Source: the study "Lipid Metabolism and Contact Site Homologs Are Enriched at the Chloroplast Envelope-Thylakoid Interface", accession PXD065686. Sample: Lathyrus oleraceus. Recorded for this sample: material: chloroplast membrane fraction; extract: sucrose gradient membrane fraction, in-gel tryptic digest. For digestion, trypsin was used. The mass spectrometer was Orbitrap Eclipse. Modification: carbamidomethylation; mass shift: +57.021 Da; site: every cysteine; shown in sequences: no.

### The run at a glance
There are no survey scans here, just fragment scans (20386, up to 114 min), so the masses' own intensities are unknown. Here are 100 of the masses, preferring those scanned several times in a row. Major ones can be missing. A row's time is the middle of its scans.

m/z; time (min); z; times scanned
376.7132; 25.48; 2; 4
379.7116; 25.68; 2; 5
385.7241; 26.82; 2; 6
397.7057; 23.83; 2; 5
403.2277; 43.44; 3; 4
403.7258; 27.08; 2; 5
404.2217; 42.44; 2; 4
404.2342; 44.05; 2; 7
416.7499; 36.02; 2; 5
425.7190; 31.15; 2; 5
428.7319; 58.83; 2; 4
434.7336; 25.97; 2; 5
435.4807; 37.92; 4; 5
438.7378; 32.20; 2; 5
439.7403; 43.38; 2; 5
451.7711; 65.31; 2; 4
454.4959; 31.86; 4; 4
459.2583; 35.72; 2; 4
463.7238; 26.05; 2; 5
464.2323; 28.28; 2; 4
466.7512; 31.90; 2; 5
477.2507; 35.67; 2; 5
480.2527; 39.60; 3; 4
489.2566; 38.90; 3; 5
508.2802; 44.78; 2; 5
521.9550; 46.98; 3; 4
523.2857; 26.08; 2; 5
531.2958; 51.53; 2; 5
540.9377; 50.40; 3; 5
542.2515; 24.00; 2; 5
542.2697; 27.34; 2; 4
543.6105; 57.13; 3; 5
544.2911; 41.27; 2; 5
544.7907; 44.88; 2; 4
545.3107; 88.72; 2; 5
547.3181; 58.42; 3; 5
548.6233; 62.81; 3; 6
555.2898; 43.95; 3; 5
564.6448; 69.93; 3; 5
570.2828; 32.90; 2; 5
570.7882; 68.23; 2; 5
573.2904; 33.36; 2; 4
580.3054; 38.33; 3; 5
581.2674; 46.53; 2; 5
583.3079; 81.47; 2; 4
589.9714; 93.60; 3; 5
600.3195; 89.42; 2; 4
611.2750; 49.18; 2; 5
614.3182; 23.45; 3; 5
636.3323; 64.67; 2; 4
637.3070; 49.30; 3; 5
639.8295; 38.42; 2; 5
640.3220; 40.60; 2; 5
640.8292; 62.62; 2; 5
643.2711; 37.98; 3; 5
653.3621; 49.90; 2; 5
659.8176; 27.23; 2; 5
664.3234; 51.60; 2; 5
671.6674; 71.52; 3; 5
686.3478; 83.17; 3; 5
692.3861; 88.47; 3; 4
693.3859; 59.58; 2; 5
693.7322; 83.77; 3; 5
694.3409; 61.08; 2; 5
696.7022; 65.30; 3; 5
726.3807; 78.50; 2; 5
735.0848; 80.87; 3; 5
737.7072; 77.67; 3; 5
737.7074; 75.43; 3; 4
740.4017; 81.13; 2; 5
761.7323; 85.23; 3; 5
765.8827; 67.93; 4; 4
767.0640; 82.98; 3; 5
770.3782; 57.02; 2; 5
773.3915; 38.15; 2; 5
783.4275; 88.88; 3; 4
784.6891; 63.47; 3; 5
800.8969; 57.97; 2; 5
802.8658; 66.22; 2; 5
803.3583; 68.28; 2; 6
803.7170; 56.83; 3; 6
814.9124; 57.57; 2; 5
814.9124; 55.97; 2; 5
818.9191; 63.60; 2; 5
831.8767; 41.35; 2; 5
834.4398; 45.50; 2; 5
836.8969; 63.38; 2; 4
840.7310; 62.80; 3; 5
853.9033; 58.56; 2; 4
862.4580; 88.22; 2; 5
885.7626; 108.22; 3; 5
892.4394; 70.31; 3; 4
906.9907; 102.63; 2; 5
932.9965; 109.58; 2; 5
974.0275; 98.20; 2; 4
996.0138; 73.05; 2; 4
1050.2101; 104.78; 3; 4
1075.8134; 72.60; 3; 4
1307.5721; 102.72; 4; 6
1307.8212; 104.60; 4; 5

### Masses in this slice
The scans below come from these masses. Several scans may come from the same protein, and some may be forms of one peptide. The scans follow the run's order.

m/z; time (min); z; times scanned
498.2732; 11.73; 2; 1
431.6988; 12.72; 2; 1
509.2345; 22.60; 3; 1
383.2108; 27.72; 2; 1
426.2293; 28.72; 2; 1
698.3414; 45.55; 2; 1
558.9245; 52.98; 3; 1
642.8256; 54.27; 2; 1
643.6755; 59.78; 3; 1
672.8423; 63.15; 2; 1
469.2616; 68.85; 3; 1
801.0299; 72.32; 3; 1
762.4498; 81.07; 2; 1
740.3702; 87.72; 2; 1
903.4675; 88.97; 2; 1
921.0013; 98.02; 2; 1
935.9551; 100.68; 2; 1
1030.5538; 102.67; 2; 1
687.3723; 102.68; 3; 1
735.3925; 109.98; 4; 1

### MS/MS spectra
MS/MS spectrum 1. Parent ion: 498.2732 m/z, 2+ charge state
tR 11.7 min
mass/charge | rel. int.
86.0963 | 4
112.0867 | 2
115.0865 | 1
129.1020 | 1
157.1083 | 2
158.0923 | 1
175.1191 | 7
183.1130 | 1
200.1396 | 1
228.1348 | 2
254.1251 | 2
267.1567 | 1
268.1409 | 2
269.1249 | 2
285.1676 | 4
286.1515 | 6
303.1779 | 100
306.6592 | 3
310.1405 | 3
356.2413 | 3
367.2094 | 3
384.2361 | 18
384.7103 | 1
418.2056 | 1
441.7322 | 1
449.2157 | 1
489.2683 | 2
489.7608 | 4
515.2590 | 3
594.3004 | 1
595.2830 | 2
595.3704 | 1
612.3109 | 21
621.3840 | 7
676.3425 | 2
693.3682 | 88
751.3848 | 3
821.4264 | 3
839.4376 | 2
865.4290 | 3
What it could be:
1. LNRPPDQR 0.99
Peaks accounted for:
175.12,y1
303.18,y2
418.21,y3
515.26,y4
612.31,y5
306.66,y5++
384.71,y6++
441.73,y7++
228.13,b2
384.24,b3
693.37,b6
821.43,b7
157.11,y1-H2O
158.09,y1-NH3
285.17,y2-H2O
286.15,y2-NH3
594.30,y5-H2O
595.28,y5-NH3
751.38,y6-NH3
865.43,y7-NH3
367.21,b3-NH3
676.34,b6-NH3
200.14,a2
356.24,a3
489.27,precursor-H2O++
489.76,precursor-NH3++
310.14,internal-PPD
86.10,imm L/I
112.09,imm R-NH3

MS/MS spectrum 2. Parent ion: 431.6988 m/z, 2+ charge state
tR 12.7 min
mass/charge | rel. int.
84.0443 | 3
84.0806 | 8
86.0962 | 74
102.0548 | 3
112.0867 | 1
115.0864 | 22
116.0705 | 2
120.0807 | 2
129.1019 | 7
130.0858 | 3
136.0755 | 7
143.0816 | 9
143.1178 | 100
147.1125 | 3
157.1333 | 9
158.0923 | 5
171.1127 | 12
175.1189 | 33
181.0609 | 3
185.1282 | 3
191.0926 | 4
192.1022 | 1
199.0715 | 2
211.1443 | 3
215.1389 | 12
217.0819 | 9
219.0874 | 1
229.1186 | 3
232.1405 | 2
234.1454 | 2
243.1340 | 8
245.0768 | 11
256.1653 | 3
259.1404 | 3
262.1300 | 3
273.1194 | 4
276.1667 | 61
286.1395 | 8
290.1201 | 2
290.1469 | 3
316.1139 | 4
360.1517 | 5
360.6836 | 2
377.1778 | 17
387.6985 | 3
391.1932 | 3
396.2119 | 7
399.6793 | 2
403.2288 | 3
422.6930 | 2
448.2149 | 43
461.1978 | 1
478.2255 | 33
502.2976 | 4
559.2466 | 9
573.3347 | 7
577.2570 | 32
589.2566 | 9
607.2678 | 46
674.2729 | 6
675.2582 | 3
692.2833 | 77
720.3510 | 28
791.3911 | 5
What it could be:
1. GLDEASDR 0.99
Peaks accounted for:
175.12,y1
290.15,y2
377.18,y3
448.21,y4
577.26,y5
692.28,y6
171.11,b2
286.14,b3
158.09,y1-NH3
273.12,y2-NH3
360.15,y3-NH3
559.25,y5-H2O
674.27,y6-H2O
675.26,y6-NH3
143.12,a2
422.69,precursor-H2O++
217.08,internal-DE-CO
229.12,internal-LD
245.08,internal-DE
316.11,internal-DEA
84.04,imm E-H2O
86.10,imm L/I
102.05,imm E
112.09,imm R-NH3
Further peaks fit a co-eluting peptide: AALESDTR, 2+, precursor 431.72. Ions: b2 143.08, b3 256.17, y2 276.17, y3 391.19, y4 478.23, y5 607.27, y6 720.35, y7 791.39

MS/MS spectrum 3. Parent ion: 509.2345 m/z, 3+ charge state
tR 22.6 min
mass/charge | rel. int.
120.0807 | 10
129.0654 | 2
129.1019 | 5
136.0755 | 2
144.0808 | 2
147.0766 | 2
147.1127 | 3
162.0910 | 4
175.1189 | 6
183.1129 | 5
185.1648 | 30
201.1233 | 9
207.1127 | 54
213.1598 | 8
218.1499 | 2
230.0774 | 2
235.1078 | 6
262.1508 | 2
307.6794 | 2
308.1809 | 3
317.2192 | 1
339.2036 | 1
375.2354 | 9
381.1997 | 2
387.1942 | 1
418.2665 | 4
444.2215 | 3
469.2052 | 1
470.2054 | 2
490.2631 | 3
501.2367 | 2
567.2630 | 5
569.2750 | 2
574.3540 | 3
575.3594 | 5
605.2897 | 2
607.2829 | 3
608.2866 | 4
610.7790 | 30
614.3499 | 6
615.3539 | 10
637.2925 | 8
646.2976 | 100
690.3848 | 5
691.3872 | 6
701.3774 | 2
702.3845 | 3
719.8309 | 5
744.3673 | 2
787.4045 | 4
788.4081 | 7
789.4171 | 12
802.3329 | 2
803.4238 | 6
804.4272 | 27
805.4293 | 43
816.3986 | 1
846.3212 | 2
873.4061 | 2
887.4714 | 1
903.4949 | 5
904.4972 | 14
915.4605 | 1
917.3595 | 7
What it could be:
1. SFASDQERDDISR 0.99
Peaks accounted for:
175.12,y1
262.15,y2
375.24,y3
490.26,y4
605.29,y5
381.20,y6++
567.26,y9++
610.78,y10++
646.30,y11++
719.83,y12++
235.11,b2
744.37,y6-NH3
873.41,y7-NH3
501.24,y8-NH3++
637.29,y11-H2O++
207.11,a2
183.11,internal-IS-H2O
201.12,internal-IS
120.08,imm F

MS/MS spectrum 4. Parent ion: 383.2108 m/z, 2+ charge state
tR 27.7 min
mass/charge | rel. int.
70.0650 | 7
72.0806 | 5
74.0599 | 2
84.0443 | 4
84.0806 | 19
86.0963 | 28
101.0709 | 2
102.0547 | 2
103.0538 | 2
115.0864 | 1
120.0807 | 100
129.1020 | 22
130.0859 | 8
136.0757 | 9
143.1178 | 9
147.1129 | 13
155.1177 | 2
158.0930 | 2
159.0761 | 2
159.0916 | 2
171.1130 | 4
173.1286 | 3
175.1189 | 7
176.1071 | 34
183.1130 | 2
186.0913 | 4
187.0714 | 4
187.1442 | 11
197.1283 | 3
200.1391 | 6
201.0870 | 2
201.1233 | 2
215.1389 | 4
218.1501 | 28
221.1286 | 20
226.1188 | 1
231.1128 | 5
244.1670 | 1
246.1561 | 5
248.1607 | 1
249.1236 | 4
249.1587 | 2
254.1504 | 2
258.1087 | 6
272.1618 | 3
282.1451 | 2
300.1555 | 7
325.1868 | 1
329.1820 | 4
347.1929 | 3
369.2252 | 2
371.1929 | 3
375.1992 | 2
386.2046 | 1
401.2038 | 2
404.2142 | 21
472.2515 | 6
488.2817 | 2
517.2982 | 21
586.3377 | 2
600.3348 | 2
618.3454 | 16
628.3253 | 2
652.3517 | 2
What it could be:
1. FTLGEAK 0.99
Peaks accounted for:
147.11,y1
218.15,y2
347.19,y3
404.21,y4
517.30,y5
618.35,y6
249.12,b2
129.10,y1-H2O
130.09,y1-NH3
200.14,y2-H2O
201.12,y2-NH3
329.18,y3-H2O
386.20,y4-H2O
600.33,y6-H2O
231.11,b2-H2O
221.13,a2
143.12,internal-LG-CO
159.08,internal-GE-CO
171.11,internal-LG
187.07,internal-GE
187.14,internal-TL-CO
197.13,internal-TL-H2O
201.09,internal-EA
215.14,internal-TL
254.15,internal-TLG-H2O
258.11,internal-GEA
272.16,internal-TLG
282.15,internal-LGE-H2O
300.16,internal-LGE
371.19,internal-LGEA
401.20,internal-TLGE
74.06,imm T
84.04,imm E-H2O
84.08,imm K-NH3
86.10,imm L/I
102.05,imm E
120.08,imm F

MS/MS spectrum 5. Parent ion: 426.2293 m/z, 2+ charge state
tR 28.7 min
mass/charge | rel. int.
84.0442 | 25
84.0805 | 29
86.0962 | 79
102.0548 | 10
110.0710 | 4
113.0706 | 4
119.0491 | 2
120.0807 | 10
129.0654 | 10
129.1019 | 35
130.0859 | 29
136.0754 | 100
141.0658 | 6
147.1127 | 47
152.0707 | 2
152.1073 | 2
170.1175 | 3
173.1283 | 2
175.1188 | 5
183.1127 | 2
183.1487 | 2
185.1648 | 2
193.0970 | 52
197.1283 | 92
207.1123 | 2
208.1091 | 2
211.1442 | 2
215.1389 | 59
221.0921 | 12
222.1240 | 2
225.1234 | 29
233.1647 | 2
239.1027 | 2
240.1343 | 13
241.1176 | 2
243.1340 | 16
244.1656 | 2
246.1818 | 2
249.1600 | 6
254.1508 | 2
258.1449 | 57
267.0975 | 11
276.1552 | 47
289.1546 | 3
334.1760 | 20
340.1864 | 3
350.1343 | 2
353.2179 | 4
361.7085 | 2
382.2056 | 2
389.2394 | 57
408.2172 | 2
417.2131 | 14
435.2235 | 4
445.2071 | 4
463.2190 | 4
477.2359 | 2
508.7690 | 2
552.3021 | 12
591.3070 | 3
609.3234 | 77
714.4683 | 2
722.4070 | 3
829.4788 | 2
What it could be:
1. ELGYIEK 0.99
Peaks accounted for:
147.11,y1
276.16,y2
389.24,y3
552.30,y4
609.32,y5
722.41,y6
361.71,y6++
243.13,b2
463.22,b4
129.10,y1-H2O
130.09,y1-NH3
258.14,y2-H2O
225.12,b2-H2O
445.21,b4-H2O
102.05,a1
215.14,a2
435.22,a4
193.10,internal-GY-CO
221.09,internal-GY
334.18,internal-LGY
84.04,imm E-H2O
84.08,imm K-NH3
86.10,imm L/I
136.08,imm Y

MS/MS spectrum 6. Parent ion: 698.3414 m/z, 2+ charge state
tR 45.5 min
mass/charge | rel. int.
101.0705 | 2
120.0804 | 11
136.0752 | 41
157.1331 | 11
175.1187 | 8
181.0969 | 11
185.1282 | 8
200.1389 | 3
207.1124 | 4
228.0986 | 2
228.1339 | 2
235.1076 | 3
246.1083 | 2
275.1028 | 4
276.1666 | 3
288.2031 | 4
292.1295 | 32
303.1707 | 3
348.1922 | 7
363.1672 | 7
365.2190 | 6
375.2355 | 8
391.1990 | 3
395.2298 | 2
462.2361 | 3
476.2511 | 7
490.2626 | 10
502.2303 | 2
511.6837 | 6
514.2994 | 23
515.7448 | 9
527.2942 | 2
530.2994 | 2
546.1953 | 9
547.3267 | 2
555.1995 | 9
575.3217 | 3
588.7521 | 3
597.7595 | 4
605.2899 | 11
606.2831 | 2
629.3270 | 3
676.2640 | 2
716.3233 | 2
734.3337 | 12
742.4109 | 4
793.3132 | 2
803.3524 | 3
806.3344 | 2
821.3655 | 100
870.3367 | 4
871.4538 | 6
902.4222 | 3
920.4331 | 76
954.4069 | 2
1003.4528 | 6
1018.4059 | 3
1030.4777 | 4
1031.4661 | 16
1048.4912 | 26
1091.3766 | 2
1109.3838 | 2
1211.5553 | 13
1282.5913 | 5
What it could be:
1. LAYQVSEDDVTR 0.99
Peaks accounted for:
175.12,y1
276.17,y2
375.24,y3
490.26,y4
605.29,y5
734.33,y6
821.37,y7
920.43,y8
1048.49,y9
1211.56,y10
606.28,y10++
1282.59,y11
185.13,b2
348.19,b3
476.25,b4
575.32,b5
716.32,y6-H2O
803.35,y7-H2O
902.42,y8-H2O
1030.48,y9-H2O
1031.47,y9-NH3
515.74,y9-H2O++
157.13,a2
547.33,a5
200.14,internal-QV-CO
207.11,internal-AY-CO
228.13,internal-QV
235.11,internal-AY
292.13,internal-YQ
363.17,internal-AYQ
391.20,internal-YQV
462.24,internal-AYQV
101.07,imm Q
136.08,imm Y
Further peaks fit a co-eluting peptide: SSNHNHDDDSIEIDPELR, 3+, precursor 698.31. Ions: y2 288.20, y4 514.30, y5 629.33, y6 742.41, y7 871.45, b10 1109.38

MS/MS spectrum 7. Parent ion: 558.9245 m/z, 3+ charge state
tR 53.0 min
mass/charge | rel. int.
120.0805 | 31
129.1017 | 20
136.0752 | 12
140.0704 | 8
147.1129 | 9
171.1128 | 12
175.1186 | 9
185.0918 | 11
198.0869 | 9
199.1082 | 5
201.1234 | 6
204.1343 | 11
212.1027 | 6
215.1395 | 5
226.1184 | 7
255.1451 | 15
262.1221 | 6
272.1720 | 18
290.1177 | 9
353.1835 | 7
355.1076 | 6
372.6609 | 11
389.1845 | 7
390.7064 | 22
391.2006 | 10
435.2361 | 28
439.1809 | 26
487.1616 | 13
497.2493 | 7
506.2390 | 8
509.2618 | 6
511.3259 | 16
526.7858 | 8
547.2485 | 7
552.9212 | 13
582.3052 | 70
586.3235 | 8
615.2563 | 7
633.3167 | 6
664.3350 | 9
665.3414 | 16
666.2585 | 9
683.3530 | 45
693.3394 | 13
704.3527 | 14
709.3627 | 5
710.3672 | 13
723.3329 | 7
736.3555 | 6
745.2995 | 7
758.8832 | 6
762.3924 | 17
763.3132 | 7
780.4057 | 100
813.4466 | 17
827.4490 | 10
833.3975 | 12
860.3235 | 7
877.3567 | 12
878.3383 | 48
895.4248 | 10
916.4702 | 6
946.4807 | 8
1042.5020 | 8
What it could be:
1. QTCDKFDPTFYPR 0.99
Peaks accounted for:
175.12,y1
272.17,y2
435.24,y3
582.31,y4
683.35,y5
780.41,y6
390.71,y6++
895.42,y7
1042.50,y8
723.33,y11++
255.15,y2-NH3
665.34,y5-H2O
762.39,y6-H2O
212.10,b2-H2O
487.16,b4-H2O
615.26,b5-H2O
763.31,b6-NH3
877.36,b7-H2O
878.34,b7-NH3
439.18,b7-H2O++
552.92,precursor-H2O+++
171.11,internal-PT-CO
199.11,internal-PT
391.20,internal-DKF
120.08,imm F
136.08,imm Y

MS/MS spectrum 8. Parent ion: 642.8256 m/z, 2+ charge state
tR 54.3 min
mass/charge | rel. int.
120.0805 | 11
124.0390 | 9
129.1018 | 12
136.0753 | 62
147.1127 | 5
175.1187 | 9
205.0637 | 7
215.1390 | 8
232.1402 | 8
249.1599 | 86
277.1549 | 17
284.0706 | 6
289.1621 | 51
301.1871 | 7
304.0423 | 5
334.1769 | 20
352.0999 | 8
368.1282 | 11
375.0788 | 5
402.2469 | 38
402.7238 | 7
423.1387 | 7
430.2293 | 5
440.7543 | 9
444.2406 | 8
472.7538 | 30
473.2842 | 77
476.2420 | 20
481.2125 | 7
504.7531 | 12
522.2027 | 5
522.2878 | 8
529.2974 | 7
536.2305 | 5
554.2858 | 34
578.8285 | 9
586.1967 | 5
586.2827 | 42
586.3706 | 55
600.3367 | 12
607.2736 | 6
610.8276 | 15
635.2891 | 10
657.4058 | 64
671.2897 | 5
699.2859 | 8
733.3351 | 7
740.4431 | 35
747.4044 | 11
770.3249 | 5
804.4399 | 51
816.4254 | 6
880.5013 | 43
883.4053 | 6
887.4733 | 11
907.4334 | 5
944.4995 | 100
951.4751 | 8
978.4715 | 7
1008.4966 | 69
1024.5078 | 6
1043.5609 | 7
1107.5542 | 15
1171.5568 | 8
What it could be:
1. IYGM[Oxidation]M[Oxidation]ALALGGR 0.99
Peaks accounted for:
175.12,y1
232.14,y2
289.16,y3
402.25,y4
473.28,y5
586.37,y6
657.41,y7
804.44,y8
402.72,y8++
951.48,y9
476.24,y9++
1008.50,y10
504.75,y10++
1171.56,y11
586.28,y11++
277.15,b2
334.18,b3
481.21,b4
699.29,b6
883.41,b8
740.44,y8-CH4SO
887.47,y9-CH4SO
444.24,y9-CH4SO++
944.50,y10-CH4SO
472.75,y10-CH4SO++
554.29,y11-CH4SO++
635.29,b6-CH4SO
978.47,b9-H2O
249.16,a2
671.29,a6
610.83,precursor-CH4SO++
205.06,internal-GM[Oxidation]
352.10,internal-GM[Oxidation]M[Oxidation]
368.13,internal-YGM[Oxidation]
423.14,internal-GM[Oxidation]M[Oxidation]A
136.08,imm Y

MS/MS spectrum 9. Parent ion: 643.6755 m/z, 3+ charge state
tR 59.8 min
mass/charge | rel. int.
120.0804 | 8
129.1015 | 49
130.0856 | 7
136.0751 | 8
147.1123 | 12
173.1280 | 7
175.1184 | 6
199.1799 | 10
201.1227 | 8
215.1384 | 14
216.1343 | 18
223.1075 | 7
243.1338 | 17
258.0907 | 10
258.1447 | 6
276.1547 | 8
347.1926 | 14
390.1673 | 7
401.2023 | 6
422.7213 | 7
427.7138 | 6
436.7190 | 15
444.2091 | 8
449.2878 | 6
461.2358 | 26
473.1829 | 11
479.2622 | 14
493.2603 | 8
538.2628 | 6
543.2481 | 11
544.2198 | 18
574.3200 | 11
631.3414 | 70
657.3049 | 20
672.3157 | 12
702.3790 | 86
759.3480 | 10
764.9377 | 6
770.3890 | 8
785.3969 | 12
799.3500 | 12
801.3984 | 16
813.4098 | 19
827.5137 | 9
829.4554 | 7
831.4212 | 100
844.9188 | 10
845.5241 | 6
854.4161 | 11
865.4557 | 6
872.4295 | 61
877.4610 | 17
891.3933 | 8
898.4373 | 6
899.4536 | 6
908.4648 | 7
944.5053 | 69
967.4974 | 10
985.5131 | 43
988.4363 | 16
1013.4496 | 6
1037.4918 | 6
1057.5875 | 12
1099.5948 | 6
What it could be:
1. ISKPCSQALLEAGLNAEK 0.99
Peaks accounted for:
147.11,y1
276.15,y2
347.19,y3
461.24,y4
574.32,y5
631.34,y6
702.38,y7
831.42,y8
944.51,y9
1057.59,y10
908.46,y17++
201.12,b2
801.40,b7
401.20,b7++
872.43,b8
436.72,b8++
985.51,b9
493.26,b9++
129.10,y1-H2O
130.09,y1-NH3
258.14,y2-H2O
444.21,y4-NH3
813.41,y8-H2O
899.45,y17-H2O++
854.42,b8-H2O
427.71,b8-H2O++
967.50,b9-H2O
173.13,a2
215.14,internal-LE-CO
216.13,internal-SK
243.13,internal-LE
258.09,internal-PC
473.18,internal-PCSQ
544.22,internal-PCSQA
657.30,internal-PCSQAL

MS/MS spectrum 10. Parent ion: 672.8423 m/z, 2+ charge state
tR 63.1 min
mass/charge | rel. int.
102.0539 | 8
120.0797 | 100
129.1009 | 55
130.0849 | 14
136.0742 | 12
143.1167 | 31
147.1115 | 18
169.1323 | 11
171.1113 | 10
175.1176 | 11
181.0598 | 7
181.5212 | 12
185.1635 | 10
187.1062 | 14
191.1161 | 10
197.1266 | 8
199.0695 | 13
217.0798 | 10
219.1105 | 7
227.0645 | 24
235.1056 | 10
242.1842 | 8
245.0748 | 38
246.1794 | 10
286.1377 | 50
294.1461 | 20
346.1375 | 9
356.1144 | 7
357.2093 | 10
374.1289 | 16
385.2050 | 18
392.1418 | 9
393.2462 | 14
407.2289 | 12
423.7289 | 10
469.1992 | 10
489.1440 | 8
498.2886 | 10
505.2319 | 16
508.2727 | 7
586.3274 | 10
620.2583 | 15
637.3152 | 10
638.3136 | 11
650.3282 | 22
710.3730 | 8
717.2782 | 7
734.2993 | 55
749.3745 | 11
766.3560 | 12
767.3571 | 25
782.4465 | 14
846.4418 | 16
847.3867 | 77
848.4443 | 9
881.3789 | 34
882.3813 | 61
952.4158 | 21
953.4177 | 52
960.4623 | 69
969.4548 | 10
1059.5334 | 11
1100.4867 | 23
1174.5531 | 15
What it could be:
1. GIDVLLNDESNR 0.99
Peaks accounted for:
175.12,y1
505.23,y4
620.26,y5
734.30,y6
847.39,y7
960.46,y8
1059.53,y9
1174.55,y10
171.11,b2
286.14,b3
385.21,b4
498.29,b5
717.28,y6-NH3
143.12,a2
357.21,a4
102.05,imm E

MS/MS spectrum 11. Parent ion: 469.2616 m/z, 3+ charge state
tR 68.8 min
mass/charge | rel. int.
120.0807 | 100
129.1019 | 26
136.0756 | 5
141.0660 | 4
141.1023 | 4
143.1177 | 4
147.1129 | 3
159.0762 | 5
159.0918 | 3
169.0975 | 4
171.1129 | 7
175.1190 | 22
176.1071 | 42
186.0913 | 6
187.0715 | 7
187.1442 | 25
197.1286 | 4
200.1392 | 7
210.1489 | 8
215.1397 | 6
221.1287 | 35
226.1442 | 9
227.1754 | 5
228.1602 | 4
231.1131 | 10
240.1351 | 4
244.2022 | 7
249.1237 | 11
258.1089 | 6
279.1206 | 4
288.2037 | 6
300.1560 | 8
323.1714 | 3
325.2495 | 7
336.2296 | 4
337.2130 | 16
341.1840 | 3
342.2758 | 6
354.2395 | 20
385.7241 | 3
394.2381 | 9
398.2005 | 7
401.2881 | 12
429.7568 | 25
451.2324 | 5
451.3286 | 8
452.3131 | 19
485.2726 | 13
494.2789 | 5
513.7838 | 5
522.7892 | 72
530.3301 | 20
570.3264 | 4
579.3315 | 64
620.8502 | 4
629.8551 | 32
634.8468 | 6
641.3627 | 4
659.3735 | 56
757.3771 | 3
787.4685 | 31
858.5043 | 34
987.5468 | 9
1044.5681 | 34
Against scan 4, this peptide measures about 640.36 Da heavier. The peaks in common include that scan's b2. Shifted by that mass: scan 4's y1 to 787.47 (y6 here), y2 to 858.50 (y7 here), y3 to 987.55 (y8 here), y4 to 1044.57 (y9 here).
What it could be:
1. FTLGEAKEELLR 0.99
Peaks accounted for:
175.12,y1
288.20,y2
401.29,y3
530.33,y4
659.37,y5
787.47,y6
394.24,y6++
858.50,y7
429.76,y7++
987.55,y8
494.28,y8++
1044.57,y9
522.79,y9++
579.33,y10++
629.86,y11++
249.12,b2
641.36,y5-H2O
385.72,y6-NH3++
485.27,y8-H2O++
513.78,y9-H2O++
570.33,y10-H2O++
620.85,y11-H2O++
231.11,b2-H2O
221.13,a2
143.12,internal-LG-CO
159.08,internal-GE-CO
171.11,internal-LG
187.07,internal-GE
187.14,internal-TL-CO
197.13,internal-TL-H2O
200.14,internal-AK
215.14,internal-TL
227.18,internal-LL
258.11,internal-GEA
300.16,internal-LGE
120.08,imm F

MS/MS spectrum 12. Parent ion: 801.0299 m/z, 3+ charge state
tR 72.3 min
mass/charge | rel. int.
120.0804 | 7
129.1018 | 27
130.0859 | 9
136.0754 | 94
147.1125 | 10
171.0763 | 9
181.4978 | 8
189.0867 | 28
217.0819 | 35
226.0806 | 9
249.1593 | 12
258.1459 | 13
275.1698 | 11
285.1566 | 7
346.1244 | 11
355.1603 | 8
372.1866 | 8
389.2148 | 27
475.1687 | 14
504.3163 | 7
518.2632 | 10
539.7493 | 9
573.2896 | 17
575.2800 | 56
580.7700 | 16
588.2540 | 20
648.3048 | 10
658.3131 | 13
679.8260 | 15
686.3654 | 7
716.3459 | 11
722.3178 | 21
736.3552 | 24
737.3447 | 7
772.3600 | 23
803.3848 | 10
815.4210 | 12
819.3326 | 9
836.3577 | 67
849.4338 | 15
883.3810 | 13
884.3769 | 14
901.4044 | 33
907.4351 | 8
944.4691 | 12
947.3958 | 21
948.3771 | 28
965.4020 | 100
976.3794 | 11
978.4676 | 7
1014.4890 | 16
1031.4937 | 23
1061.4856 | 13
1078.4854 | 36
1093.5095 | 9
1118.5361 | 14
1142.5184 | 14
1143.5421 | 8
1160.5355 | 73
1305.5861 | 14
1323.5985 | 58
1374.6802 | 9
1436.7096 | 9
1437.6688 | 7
What it could be:
1. SEEELKSLDEYIENM[Oxidation]GENQK 0.99
Peaks accounted for:
147.11,y1
275.17,y2
389.21,y3
518.26,y4
575.28,y5
722.32,y6
836.36,y7
965.40,y8
1078.49,y9
539.75,y9++
217.08,b2
346.12,b3
475.17,b4
588.25,b5
716.35,b6
803.38,b7
1031.49,b9
1160.54,b10
580.77,b10++
1323.60,b11
129.10,y1-H2O
130.09,y1-NH3
258.15,y2-NH3
372.19,y3-NH3
658.31,y6-CH4SO
772.36,y7-CH4SO
819.33,y7-NH3
901.40,y8-CH4SO
947.40,y8-H2O
948.38,y8-NH3
1014.49,y9-CH4SO
1142.52,b10-H2O
1305.59,b11-H2O
189.09,a2
136.08,imm Y

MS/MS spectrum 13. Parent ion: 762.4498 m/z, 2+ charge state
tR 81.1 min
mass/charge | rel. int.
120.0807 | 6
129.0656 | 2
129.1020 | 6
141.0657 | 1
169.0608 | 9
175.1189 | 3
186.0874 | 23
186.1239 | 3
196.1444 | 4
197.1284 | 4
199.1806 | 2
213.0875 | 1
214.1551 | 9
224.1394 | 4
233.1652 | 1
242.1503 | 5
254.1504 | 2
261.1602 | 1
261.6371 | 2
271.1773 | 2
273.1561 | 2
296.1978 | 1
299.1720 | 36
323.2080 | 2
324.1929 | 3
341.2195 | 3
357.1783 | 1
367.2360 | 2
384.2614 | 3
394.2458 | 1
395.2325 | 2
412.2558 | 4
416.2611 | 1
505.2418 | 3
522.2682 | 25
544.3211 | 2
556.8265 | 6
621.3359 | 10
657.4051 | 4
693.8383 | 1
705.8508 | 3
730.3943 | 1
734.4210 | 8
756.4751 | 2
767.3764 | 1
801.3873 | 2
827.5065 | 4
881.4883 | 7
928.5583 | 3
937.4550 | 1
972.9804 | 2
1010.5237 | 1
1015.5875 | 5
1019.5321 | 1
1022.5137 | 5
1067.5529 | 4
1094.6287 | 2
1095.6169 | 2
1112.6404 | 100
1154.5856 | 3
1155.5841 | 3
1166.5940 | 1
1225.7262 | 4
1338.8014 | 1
What it could be:
1. GQLIPSTAVLQLQR 0.99
Peaks accounted for:
175.12,y1
416.26,y3
544.32,y4
657.41,y5
756.48,y6
827.51,y7
928.56,y8
1015.59,y9
1112.64,y10
556.83,y10++
1225.73,y11
1338.80,y12
186.09,b2
299.17,b3
412.26,b4
1094.63,y10-H2O
1095.62,y10-NH3
169.06,b2-NH3
394.25,b4-H2O
395.23,b4-NH3
271.18,a3
384.26,a4
357.18,internal-PSTA
Further peaks fit a co-eluting peptide: QLVASGKPDSFSGEFLVPSYR, 3+, precursor 762.06. Ions: b2 242.15, b3 341.22, y4 522.27, y5 621.34, y6 734.42, y7 881.49, y9 1067.55, y10 1154.59

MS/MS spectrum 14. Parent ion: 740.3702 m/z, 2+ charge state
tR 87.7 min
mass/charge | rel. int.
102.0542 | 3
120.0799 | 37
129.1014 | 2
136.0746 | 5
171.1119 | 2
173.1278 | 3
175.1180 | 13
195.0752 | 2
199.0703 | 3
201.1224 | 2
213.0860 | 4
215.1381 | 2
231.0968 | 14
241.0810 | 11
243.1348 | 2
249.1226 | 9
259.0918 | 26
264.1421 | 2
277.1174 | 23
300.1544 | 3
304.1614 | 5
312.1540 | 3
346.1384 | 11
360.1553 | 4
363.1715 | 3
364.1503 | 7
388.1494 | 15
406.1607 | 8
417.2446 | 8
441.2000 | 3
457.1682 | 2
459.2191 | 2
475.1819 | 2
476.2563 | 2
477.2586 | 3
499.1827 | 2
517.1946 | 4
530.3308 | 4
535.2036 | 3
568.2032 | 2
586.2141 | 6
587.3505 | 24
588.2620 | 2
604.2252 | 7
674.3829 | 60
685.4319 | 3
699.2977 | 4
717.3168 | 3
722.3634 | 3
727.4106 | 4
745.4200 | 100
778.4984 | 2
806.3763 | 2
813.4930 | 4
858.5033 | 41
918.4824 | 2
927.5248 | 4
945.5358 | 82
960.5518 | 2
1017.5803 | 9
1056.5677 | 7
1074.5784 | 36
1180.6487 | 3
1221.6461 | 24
What it could be:
1. EEFESLASGLLER 0.99
Peaks accounted for:
175.12,y1
304.16,y2
417.24,y3
530.33,y4
587.35,y5
674.38,y6
745.42,y7
858.50,y8
945.54,y9
1074.58,y10
1221.65,y11
259.09,b2
406.16,b3
535.20,b4
727.41,y7-H2O
927.52,y9-H2O
1056.57,y10-H2O
241.08,b2-H2O
388.15,b3-H2O
517.19,b4-H2O
604.23,b5-H2O
102.05,a1
231.10,a2
171.11,internal-GL
173.13,internal-SL-CO
201.12,internal-SL
215.14,internal-LE-CO
243.13,internal-LE
249.12,internal-EF-CO
277.12,internal-EF
346.14,internal-FES-H2O
364.15,internal-FES
120.08,imm F

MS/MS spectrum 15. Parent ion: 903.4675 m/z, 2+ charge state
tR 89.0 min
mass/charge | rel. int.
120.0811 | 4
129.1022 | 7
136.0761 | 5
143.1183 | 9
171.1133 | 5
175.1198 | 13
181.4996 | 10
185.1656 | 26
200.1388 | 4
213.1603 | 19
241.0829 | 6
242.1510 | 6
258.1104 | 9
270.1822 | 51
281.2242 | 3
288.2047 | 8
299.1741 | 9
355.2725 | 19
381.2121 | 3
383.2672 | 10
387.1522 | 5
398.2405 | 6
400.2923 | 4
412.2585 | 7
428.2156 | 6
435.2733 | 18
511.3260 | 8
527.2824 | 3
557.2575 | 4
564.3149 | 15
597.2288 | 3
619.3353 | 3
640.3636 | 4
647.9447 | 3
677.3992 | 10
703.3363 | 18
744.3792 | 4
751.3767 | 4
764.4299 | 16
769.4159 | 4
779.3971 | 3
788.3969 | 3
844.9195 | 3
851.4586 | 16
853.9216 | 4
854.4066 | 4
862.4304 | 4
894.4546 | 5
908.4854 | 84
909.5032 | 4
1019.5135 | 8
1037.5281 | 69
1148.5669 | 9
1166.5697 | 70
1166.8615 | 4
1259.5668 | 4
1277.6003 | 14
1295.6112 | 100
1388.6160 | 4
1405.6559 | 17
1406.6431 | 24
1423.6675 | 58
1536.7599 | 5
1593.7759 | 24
What it could be:
1. VLGLQEEEGSSLEFLR 0.99
Peaks accounted for:
175.12,y1
288.20,y2
435.27,y3
564.31,y4
677.40,y5
764.43,y6
851.46,y7
908.49,y8
1037.53,y9
1166.57,y10
1295.61,y11
1423.67,y12
1536.76,y13
1593.78,y14
213.16,b2
270.18,b3
383.27,b4
511.33,b5
640.36,b6
769.42,b7
1019.51,y9-H2O
1148.57,y10-H2O
1277.60,y11-H2O
1405.66,y12-H2O
1406.64,y12-NH3
703.34,y12-H2O++
788.40,y14-H2O++
844.92,y15-H2O++
185.17,a2
355.27,a4
894.45,precursor-H2O++
143.12,internal-LG-CO
171.11,internal-LG
242.15,internal-LQ
258.11,internal-QE
299.17,internal-GLQ
387.15,internal-QEE
412.26,internal-LGLQ
428.22,internal-GLQE
120.08,imm F

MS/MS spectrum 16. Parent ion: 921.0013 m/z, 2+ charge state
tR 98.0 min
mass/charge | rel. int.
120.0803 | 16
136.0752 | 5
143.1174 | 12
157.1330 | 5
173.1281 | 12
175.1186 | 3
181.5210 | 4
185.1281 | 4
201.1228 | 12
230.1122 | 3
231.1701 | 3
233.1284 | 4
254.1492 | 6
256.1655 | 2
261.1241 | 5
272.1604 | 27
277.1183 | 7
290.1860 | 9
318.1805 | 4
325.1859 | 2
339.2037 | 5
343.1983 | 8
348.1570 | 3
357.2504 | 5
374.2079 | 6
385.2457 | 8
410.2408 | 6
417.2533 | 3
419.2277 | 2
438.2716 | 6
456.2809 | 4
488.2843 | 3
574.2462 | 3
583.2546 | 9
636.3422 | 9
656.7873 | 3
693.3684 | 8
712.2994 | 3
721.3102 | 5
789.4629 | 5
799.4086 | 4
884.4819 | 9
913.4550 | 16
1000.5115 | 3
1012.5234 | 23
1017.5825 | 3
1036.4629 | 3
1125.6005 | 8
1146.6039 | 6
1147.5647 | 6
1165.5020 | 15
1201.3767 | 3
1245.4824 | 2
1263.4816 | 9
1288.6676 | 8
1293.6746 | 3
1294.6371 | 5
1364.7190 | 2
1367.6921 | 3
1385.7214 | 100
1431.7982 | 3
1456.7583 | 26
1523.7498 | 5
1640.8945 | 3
What it could be:
1. TVAIAPYIVNYSGAVFR 0.99
Peaks accounted for:
175.12,y1
636.34,y6
799.41,y7
913.46,y8
1012.52,y9
1125.60,y10
1288.67,y11
1385.72,y12
693.37,y12++
1456.76,y13
1640.89,y15
201.12,b2
272.16,b3
385.25,b4
456.28,b5
1367.69,y12-H2O
254.15,b3-H2O
438.27,b5-H2O
173.13,a2
357.25,a4
157.13,internal-AI-CO
185.13,internal-AI
233.13,internal-PY-CO
256.17,internal-AIA
261.12,internal-PY
318.18,internal-AVF
374.21,internal-PYI
120.08,imm F
136.08,imm Y

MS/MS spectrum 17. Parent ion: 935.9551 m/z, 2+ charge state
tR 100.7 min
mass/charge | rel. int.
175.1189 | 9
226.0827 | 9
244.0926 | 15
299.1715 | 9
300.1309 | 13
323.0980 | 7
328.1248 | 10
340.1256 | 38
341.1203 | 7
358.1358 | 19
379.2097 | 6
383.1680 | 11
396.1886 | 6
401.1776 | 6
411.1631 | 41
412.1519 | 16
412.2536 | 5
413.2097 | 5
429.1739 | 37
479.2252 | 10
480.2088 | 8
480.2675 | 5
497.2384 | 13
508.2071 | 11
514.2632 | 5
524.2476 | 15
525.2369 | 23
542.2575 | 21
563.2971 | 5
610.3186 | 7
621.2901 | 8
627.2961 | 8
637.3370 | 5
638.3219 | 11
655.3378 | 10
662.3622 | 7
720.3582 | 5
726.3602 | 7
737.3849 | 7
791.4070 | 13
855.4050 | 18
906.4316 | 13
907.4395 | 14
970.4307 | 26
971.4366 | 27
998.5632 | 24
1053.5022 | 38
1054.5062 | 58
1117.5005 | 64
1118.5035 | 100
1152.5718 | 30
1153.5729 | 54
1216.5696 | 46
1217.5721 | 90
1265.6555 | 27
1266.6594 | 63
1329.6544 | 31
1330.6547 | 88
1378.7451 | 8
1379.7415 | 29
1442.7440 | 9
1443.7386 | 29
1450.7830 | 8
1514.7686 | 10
What it could be:
1. ENNALLVFDEVM[Oxidation]TGFR 0.99
Peaks accounted for:
175.12,y1
379.21,y3
627.30,y5
726.36,y6
855.41,y7
970.43,y8
1117.50,y9
1216.57,y10
1329.65,y11
1442.74,y12
244.09,b2
358.14,b3
429.17,b4
542.26,b5
655.34,b6
563.30,y5-CH4SO
662.36,y6-CH4SO
791.41,y7-CH4SO
906.43,y8-CH4SO
1053.50,y9-CH4SO
1152.57,y10-CH4SO
1265.66,y11-CH4SO
1378.75,y12-CH4SO
226.08,b2-H2O
340.13,b3-H2O
411.16,b4-H2O
412.15,b4-NH3
524.25,b5-H2O
525.24,b5-NH3
637.34,b6-H2O
638.32,b6-NH3
737.38,b7-NH3
401.18,a4
514.26,a5
299.17,internal-NAL
300.13,internal-NNA
412.25,internal-NALL
907.44,y8-CH4SO isotope
971.44,y8 isotope

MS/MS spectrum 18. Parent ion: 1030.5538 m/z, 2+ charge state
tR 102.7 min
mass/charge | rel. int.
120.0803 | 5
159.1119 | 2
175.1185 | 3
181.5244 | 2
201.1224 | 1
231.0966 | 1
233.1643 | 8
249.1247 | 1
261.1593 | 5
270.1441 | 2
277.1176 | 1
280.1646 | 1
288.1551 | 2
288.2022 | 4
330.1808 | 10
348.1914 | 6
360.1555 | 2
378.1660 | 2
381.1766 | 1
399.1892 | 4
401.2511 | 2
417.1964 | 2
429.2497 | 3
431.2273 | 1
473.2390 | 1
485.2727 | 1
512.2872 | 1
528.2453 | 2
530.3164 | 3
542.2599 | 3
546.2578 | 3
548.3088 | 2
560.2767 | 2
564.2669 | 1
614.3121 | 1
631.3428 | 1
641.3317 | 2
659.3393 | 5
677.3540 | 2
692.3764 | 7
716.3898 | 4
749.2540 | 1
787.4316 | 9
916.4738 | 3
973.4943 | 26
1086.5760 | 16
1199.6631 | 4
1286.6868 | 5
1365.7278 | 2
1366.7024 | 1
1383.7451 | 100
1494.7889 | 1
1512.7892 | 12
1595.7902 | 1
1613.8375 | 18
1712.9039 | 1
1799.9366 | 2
What it could be:
1. FLSVTEPSLLGEAGELEIR 0.99
Peaks accounted for:
175.12,y1
288.20,y2
716.39,y6
787.43,y7
916.47,y8
973.49,y9
1086.58,y10
1199.66,y11
1286.69,y12
1383.75,y13
692.38,y13++
1512.79,y14
1613.84,y15
1712.90,y16
1799.94,y17
261.16,b2
348.19,b3
548.31,b5
677.35,b6
1365.73,y13-H2O
1494.79,y14-H2O
330.18,b3-H2O
429.25,b4-H2O
659.34,b6-H2O
233.16,a2
201.12,internal-LS
231.10,internal-TE
270.14,internal-SVT-H2O
288.16,internal-SVT
417.20,internal-SVTE
120.08,imm F

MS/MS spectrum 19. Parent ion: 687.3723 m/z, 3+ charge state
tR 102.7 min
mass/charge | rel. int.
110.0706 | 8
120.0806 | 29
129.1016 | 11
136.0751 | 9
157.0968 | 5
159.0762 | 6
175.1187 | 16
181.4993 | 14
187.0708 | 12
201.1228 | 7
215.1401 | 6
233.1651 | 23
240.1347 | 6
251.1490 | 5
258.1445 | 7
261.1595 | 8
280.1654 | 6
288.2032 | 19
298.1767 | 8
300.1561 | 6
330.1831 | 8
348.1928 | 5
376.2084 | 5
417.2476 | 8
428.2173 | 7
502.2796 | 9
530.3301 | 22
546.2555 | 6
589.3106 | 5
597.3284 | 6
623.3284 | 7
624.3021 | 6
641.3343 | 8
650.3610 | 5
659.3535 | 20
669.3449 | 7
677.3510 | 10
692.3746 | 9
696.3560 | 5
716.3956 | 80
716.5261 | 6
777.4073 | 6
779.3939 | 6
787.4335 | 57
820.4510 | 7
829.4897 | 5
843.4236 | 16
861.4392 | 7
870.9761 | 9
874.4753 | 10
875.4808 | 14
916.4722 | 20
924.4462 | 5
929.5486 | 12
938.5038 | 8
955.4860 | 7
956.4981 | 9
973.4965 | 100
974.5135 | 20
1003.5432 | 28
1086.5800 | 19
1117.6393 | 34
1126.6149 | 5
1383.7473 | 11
Same neutral mass as scan 18, at another charge and at about the same time. Shared peaks include that scan's y2, y6, y7, y8, y9, y10, y13 and y13++.
What it could be:
1. FLSVTEPSLLGEAGELEIR 0.99
Peaks accounted for:
175.12,y1
288.20,y2
417.25,y3
530.33,y4
716.40,y6
787.43,y7
916.47,y8
973.50,y9
1086.58,y10
1383.75,y13
692.37,y13++
261.16,b2
348.19,b3
677.35,b6
861.44,b8
974.51,b9
955.49,y9-H2O
330.18,b3-H2O
843.42,b8-H2O
956.50,b9-H2O
1126.61,b11-H2O
233.17,a2
159.08,internal-GE-CO
187.07,internal-GE
201.12,internal-LS
280.17,internal-PSL-H2O
298.18,internal-PSL
300.16,internal-LGE
597.33,internal-PSLLGE
120.08,imm F

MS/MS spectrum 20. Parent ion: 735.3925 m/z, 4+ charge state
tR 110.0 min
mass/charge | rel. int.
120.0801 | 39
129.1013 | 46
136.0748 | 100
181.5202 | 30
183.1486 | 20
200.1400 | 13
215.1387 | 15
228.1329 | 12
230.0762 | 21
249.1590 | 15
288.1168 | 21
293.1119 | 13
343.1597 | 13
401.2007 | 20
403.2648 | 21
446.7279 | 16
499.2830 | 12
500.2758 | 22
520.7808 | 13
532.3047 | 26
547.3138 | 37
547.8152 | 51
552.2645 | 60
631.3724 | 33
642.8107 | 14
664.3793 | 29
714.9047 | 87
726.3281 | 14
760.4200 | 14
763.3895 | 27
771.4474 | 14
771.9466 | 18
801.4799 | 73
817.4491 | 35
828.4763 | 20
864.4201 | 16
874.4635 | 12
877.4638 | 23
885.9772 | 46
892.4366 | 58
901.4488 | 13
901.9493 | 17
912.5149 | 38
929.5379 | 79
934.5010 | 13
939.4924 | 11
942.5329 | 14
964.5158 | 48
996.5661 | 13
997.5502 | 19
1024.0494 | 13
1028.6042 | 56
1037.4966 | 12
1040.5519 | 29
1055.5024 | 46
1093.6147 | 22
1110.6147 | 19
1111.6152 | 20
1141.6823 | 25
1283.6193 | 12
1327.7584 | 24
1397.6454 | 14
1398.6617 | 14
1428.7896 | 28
What it could be:
1. IKEAGTYEYLDNITGELVQGIVEAGKK 0.99
Peaks accounted for:
403.26,y4
532.30,y5
631.37,y6
801.48,y8
929.54,y9
1028.60,y10
1141.68,y11
1327.76,y13
664.38,y13++
1428.79,y14
714.90,y14++
771.45,y15++
828.48,y16++
885.98,y17++
942.53,y18++
1024.05,y19++
499.28,b5
763.39,b7
892.44,b8
446.73,b8++
1055.50,b9
1283.62,b11
1397.65,b12
129.10,y1-H2O
912.51,y9-NH3
877.46,y17-NH3++
1037.50,b9-H2O
200.14,internal-NI-CO
215.14,internal-IT
228.13,internal-NI
230.08,internal-DN
288.12,internal-TGE
293.11,internal-YE
343.16,internal-LDN
401.20,internal-ITGE
136.07,imm Y
771.95,y15++ isotope

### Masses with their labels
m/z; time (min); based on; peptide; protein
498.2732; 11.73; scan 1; LNRPPDQR; Large ribosomal subunit protein bL17c (A0A9D5AH55)
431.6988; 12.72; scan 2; GLDEASDR; Transmembrane protein (A0A9D4VZ21)
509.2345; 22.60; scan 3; SFASDQERDDISR; Heat shock 70 kDa protein 16 (A0A9D4WX15)
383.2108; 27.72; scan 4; FTLGEAK; Protein LOW PSII ACCUMULATION 3 (A0A9D4W0I5)
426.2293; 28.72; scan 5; ELGYIEK; Protein LOW PSII ACCUMULATION 3 (A0A9D4W0I5)
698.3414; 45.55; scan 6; LAYQVSEDDVTR; mitochondrial processing peptidase (A0A9D4Y4M4)
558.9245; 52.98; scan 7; QTCDKFDPTFYPR; coproporphyrinogen oxidase (A0A9D4Y9E5)
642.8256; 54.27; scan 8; IYGM[Oxidation]M[Oxidation]ALALGGR; Histidine kinase/HSP90-like ATPase domain-containing protein (A0A9D4YFN9)
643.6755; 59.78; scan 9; ISKPCSQALLEAGLNAEK; Heat shock 70 kDa protein 16 (A0A9D4WX15)
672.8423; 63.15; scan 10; GIDVLLNDESNR; Heat shock 70 kDa protein 16 (A0A9D4WX15)
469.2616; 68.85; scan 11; FTLGEAKEELLR; Protein LOW PSII ACCUMULATION 3 (A0A9D4W0I5)
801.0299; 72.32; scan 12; SEEELKSLDEYIENM[Oxidation]GENQK; Histidine kinase/HSP90-like ATPase domain-containing protein (A0A9D4YFN9)
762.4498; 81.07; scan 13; GQLIPSTAVLQLQR; Heat shock 70 kDa protein 16 (A0A9D4WX15)
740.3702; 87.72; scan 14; EEFESLASGLLER; Heat shock 70 kDa protein 16 (A0A9D4WX15)
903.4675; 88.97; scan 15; VLGLQEEEGSSLEFLR; Protein LOW PSII ACCUMULATION 3 (A0A9D4W0I5)
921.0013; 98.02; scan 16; TVAIAPYIVNYSGAVFR; Protein LOW PSII ACCUMULATION 3 (A0A9D4W0I5)
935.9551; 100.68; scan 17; ENNALLVFDEVM[Oxidation]TGFR; glutamate-1-semialdehyde 2,1-aminomutase (A0A9D4WIQ7)
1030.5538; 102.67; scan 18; FLSVTEPSLLGEAGELEIR; Histidine kinase/HSP90-like ATPase domain-containing protein (A0A9D4YFN9)
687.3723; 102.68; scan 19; FLSVTEPSLLGEAGELEIR; Histidine kinase/HSP90-like ATPase domain-containing protein (A0A9D4YFN9)
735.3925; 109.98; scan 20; IKEAGTYEYLDNITGELVQGIVEAGKK; glutamate-1-semialdehyde 2,1-aminomutase (A0A9D4WIQ7)

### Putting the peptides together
- Scans 3, 9, 10, 13 and 14: 5 peptides of Heat shock 70 kDa protein 16 (KIW84_054973, A0A9D4WX15). These scans cover residues 22-33, 301-331, 420-433 and 615-627 of its 770 residues.
- Scans 4, 5, 11, 15 and 16: 5 peptides of Protein LOW PSII ACCUMULATION 3 (KIW84_076939, A0A9D4W0I5). These scans cover residues 221-227, 284-300 and 327-354 of its 377 residues.
- Scans 8, 12, 18 and 19: 3 peptides of Histidine kinase/HSP90-like ATPase domain-containing protein (KIW84_022757, A0A9D4YFN9). These scans cover residues 127-145, 524-543 and 740-751 of its 795 residues.
- Scans 17 and 20: 2 peptides of glutamate-1-semialdehyde 2,1-aminomutase (KIW84_050033, A0A9D4WIQ7). These scans cover residues 279-294 and 365-391 of its 475 residues.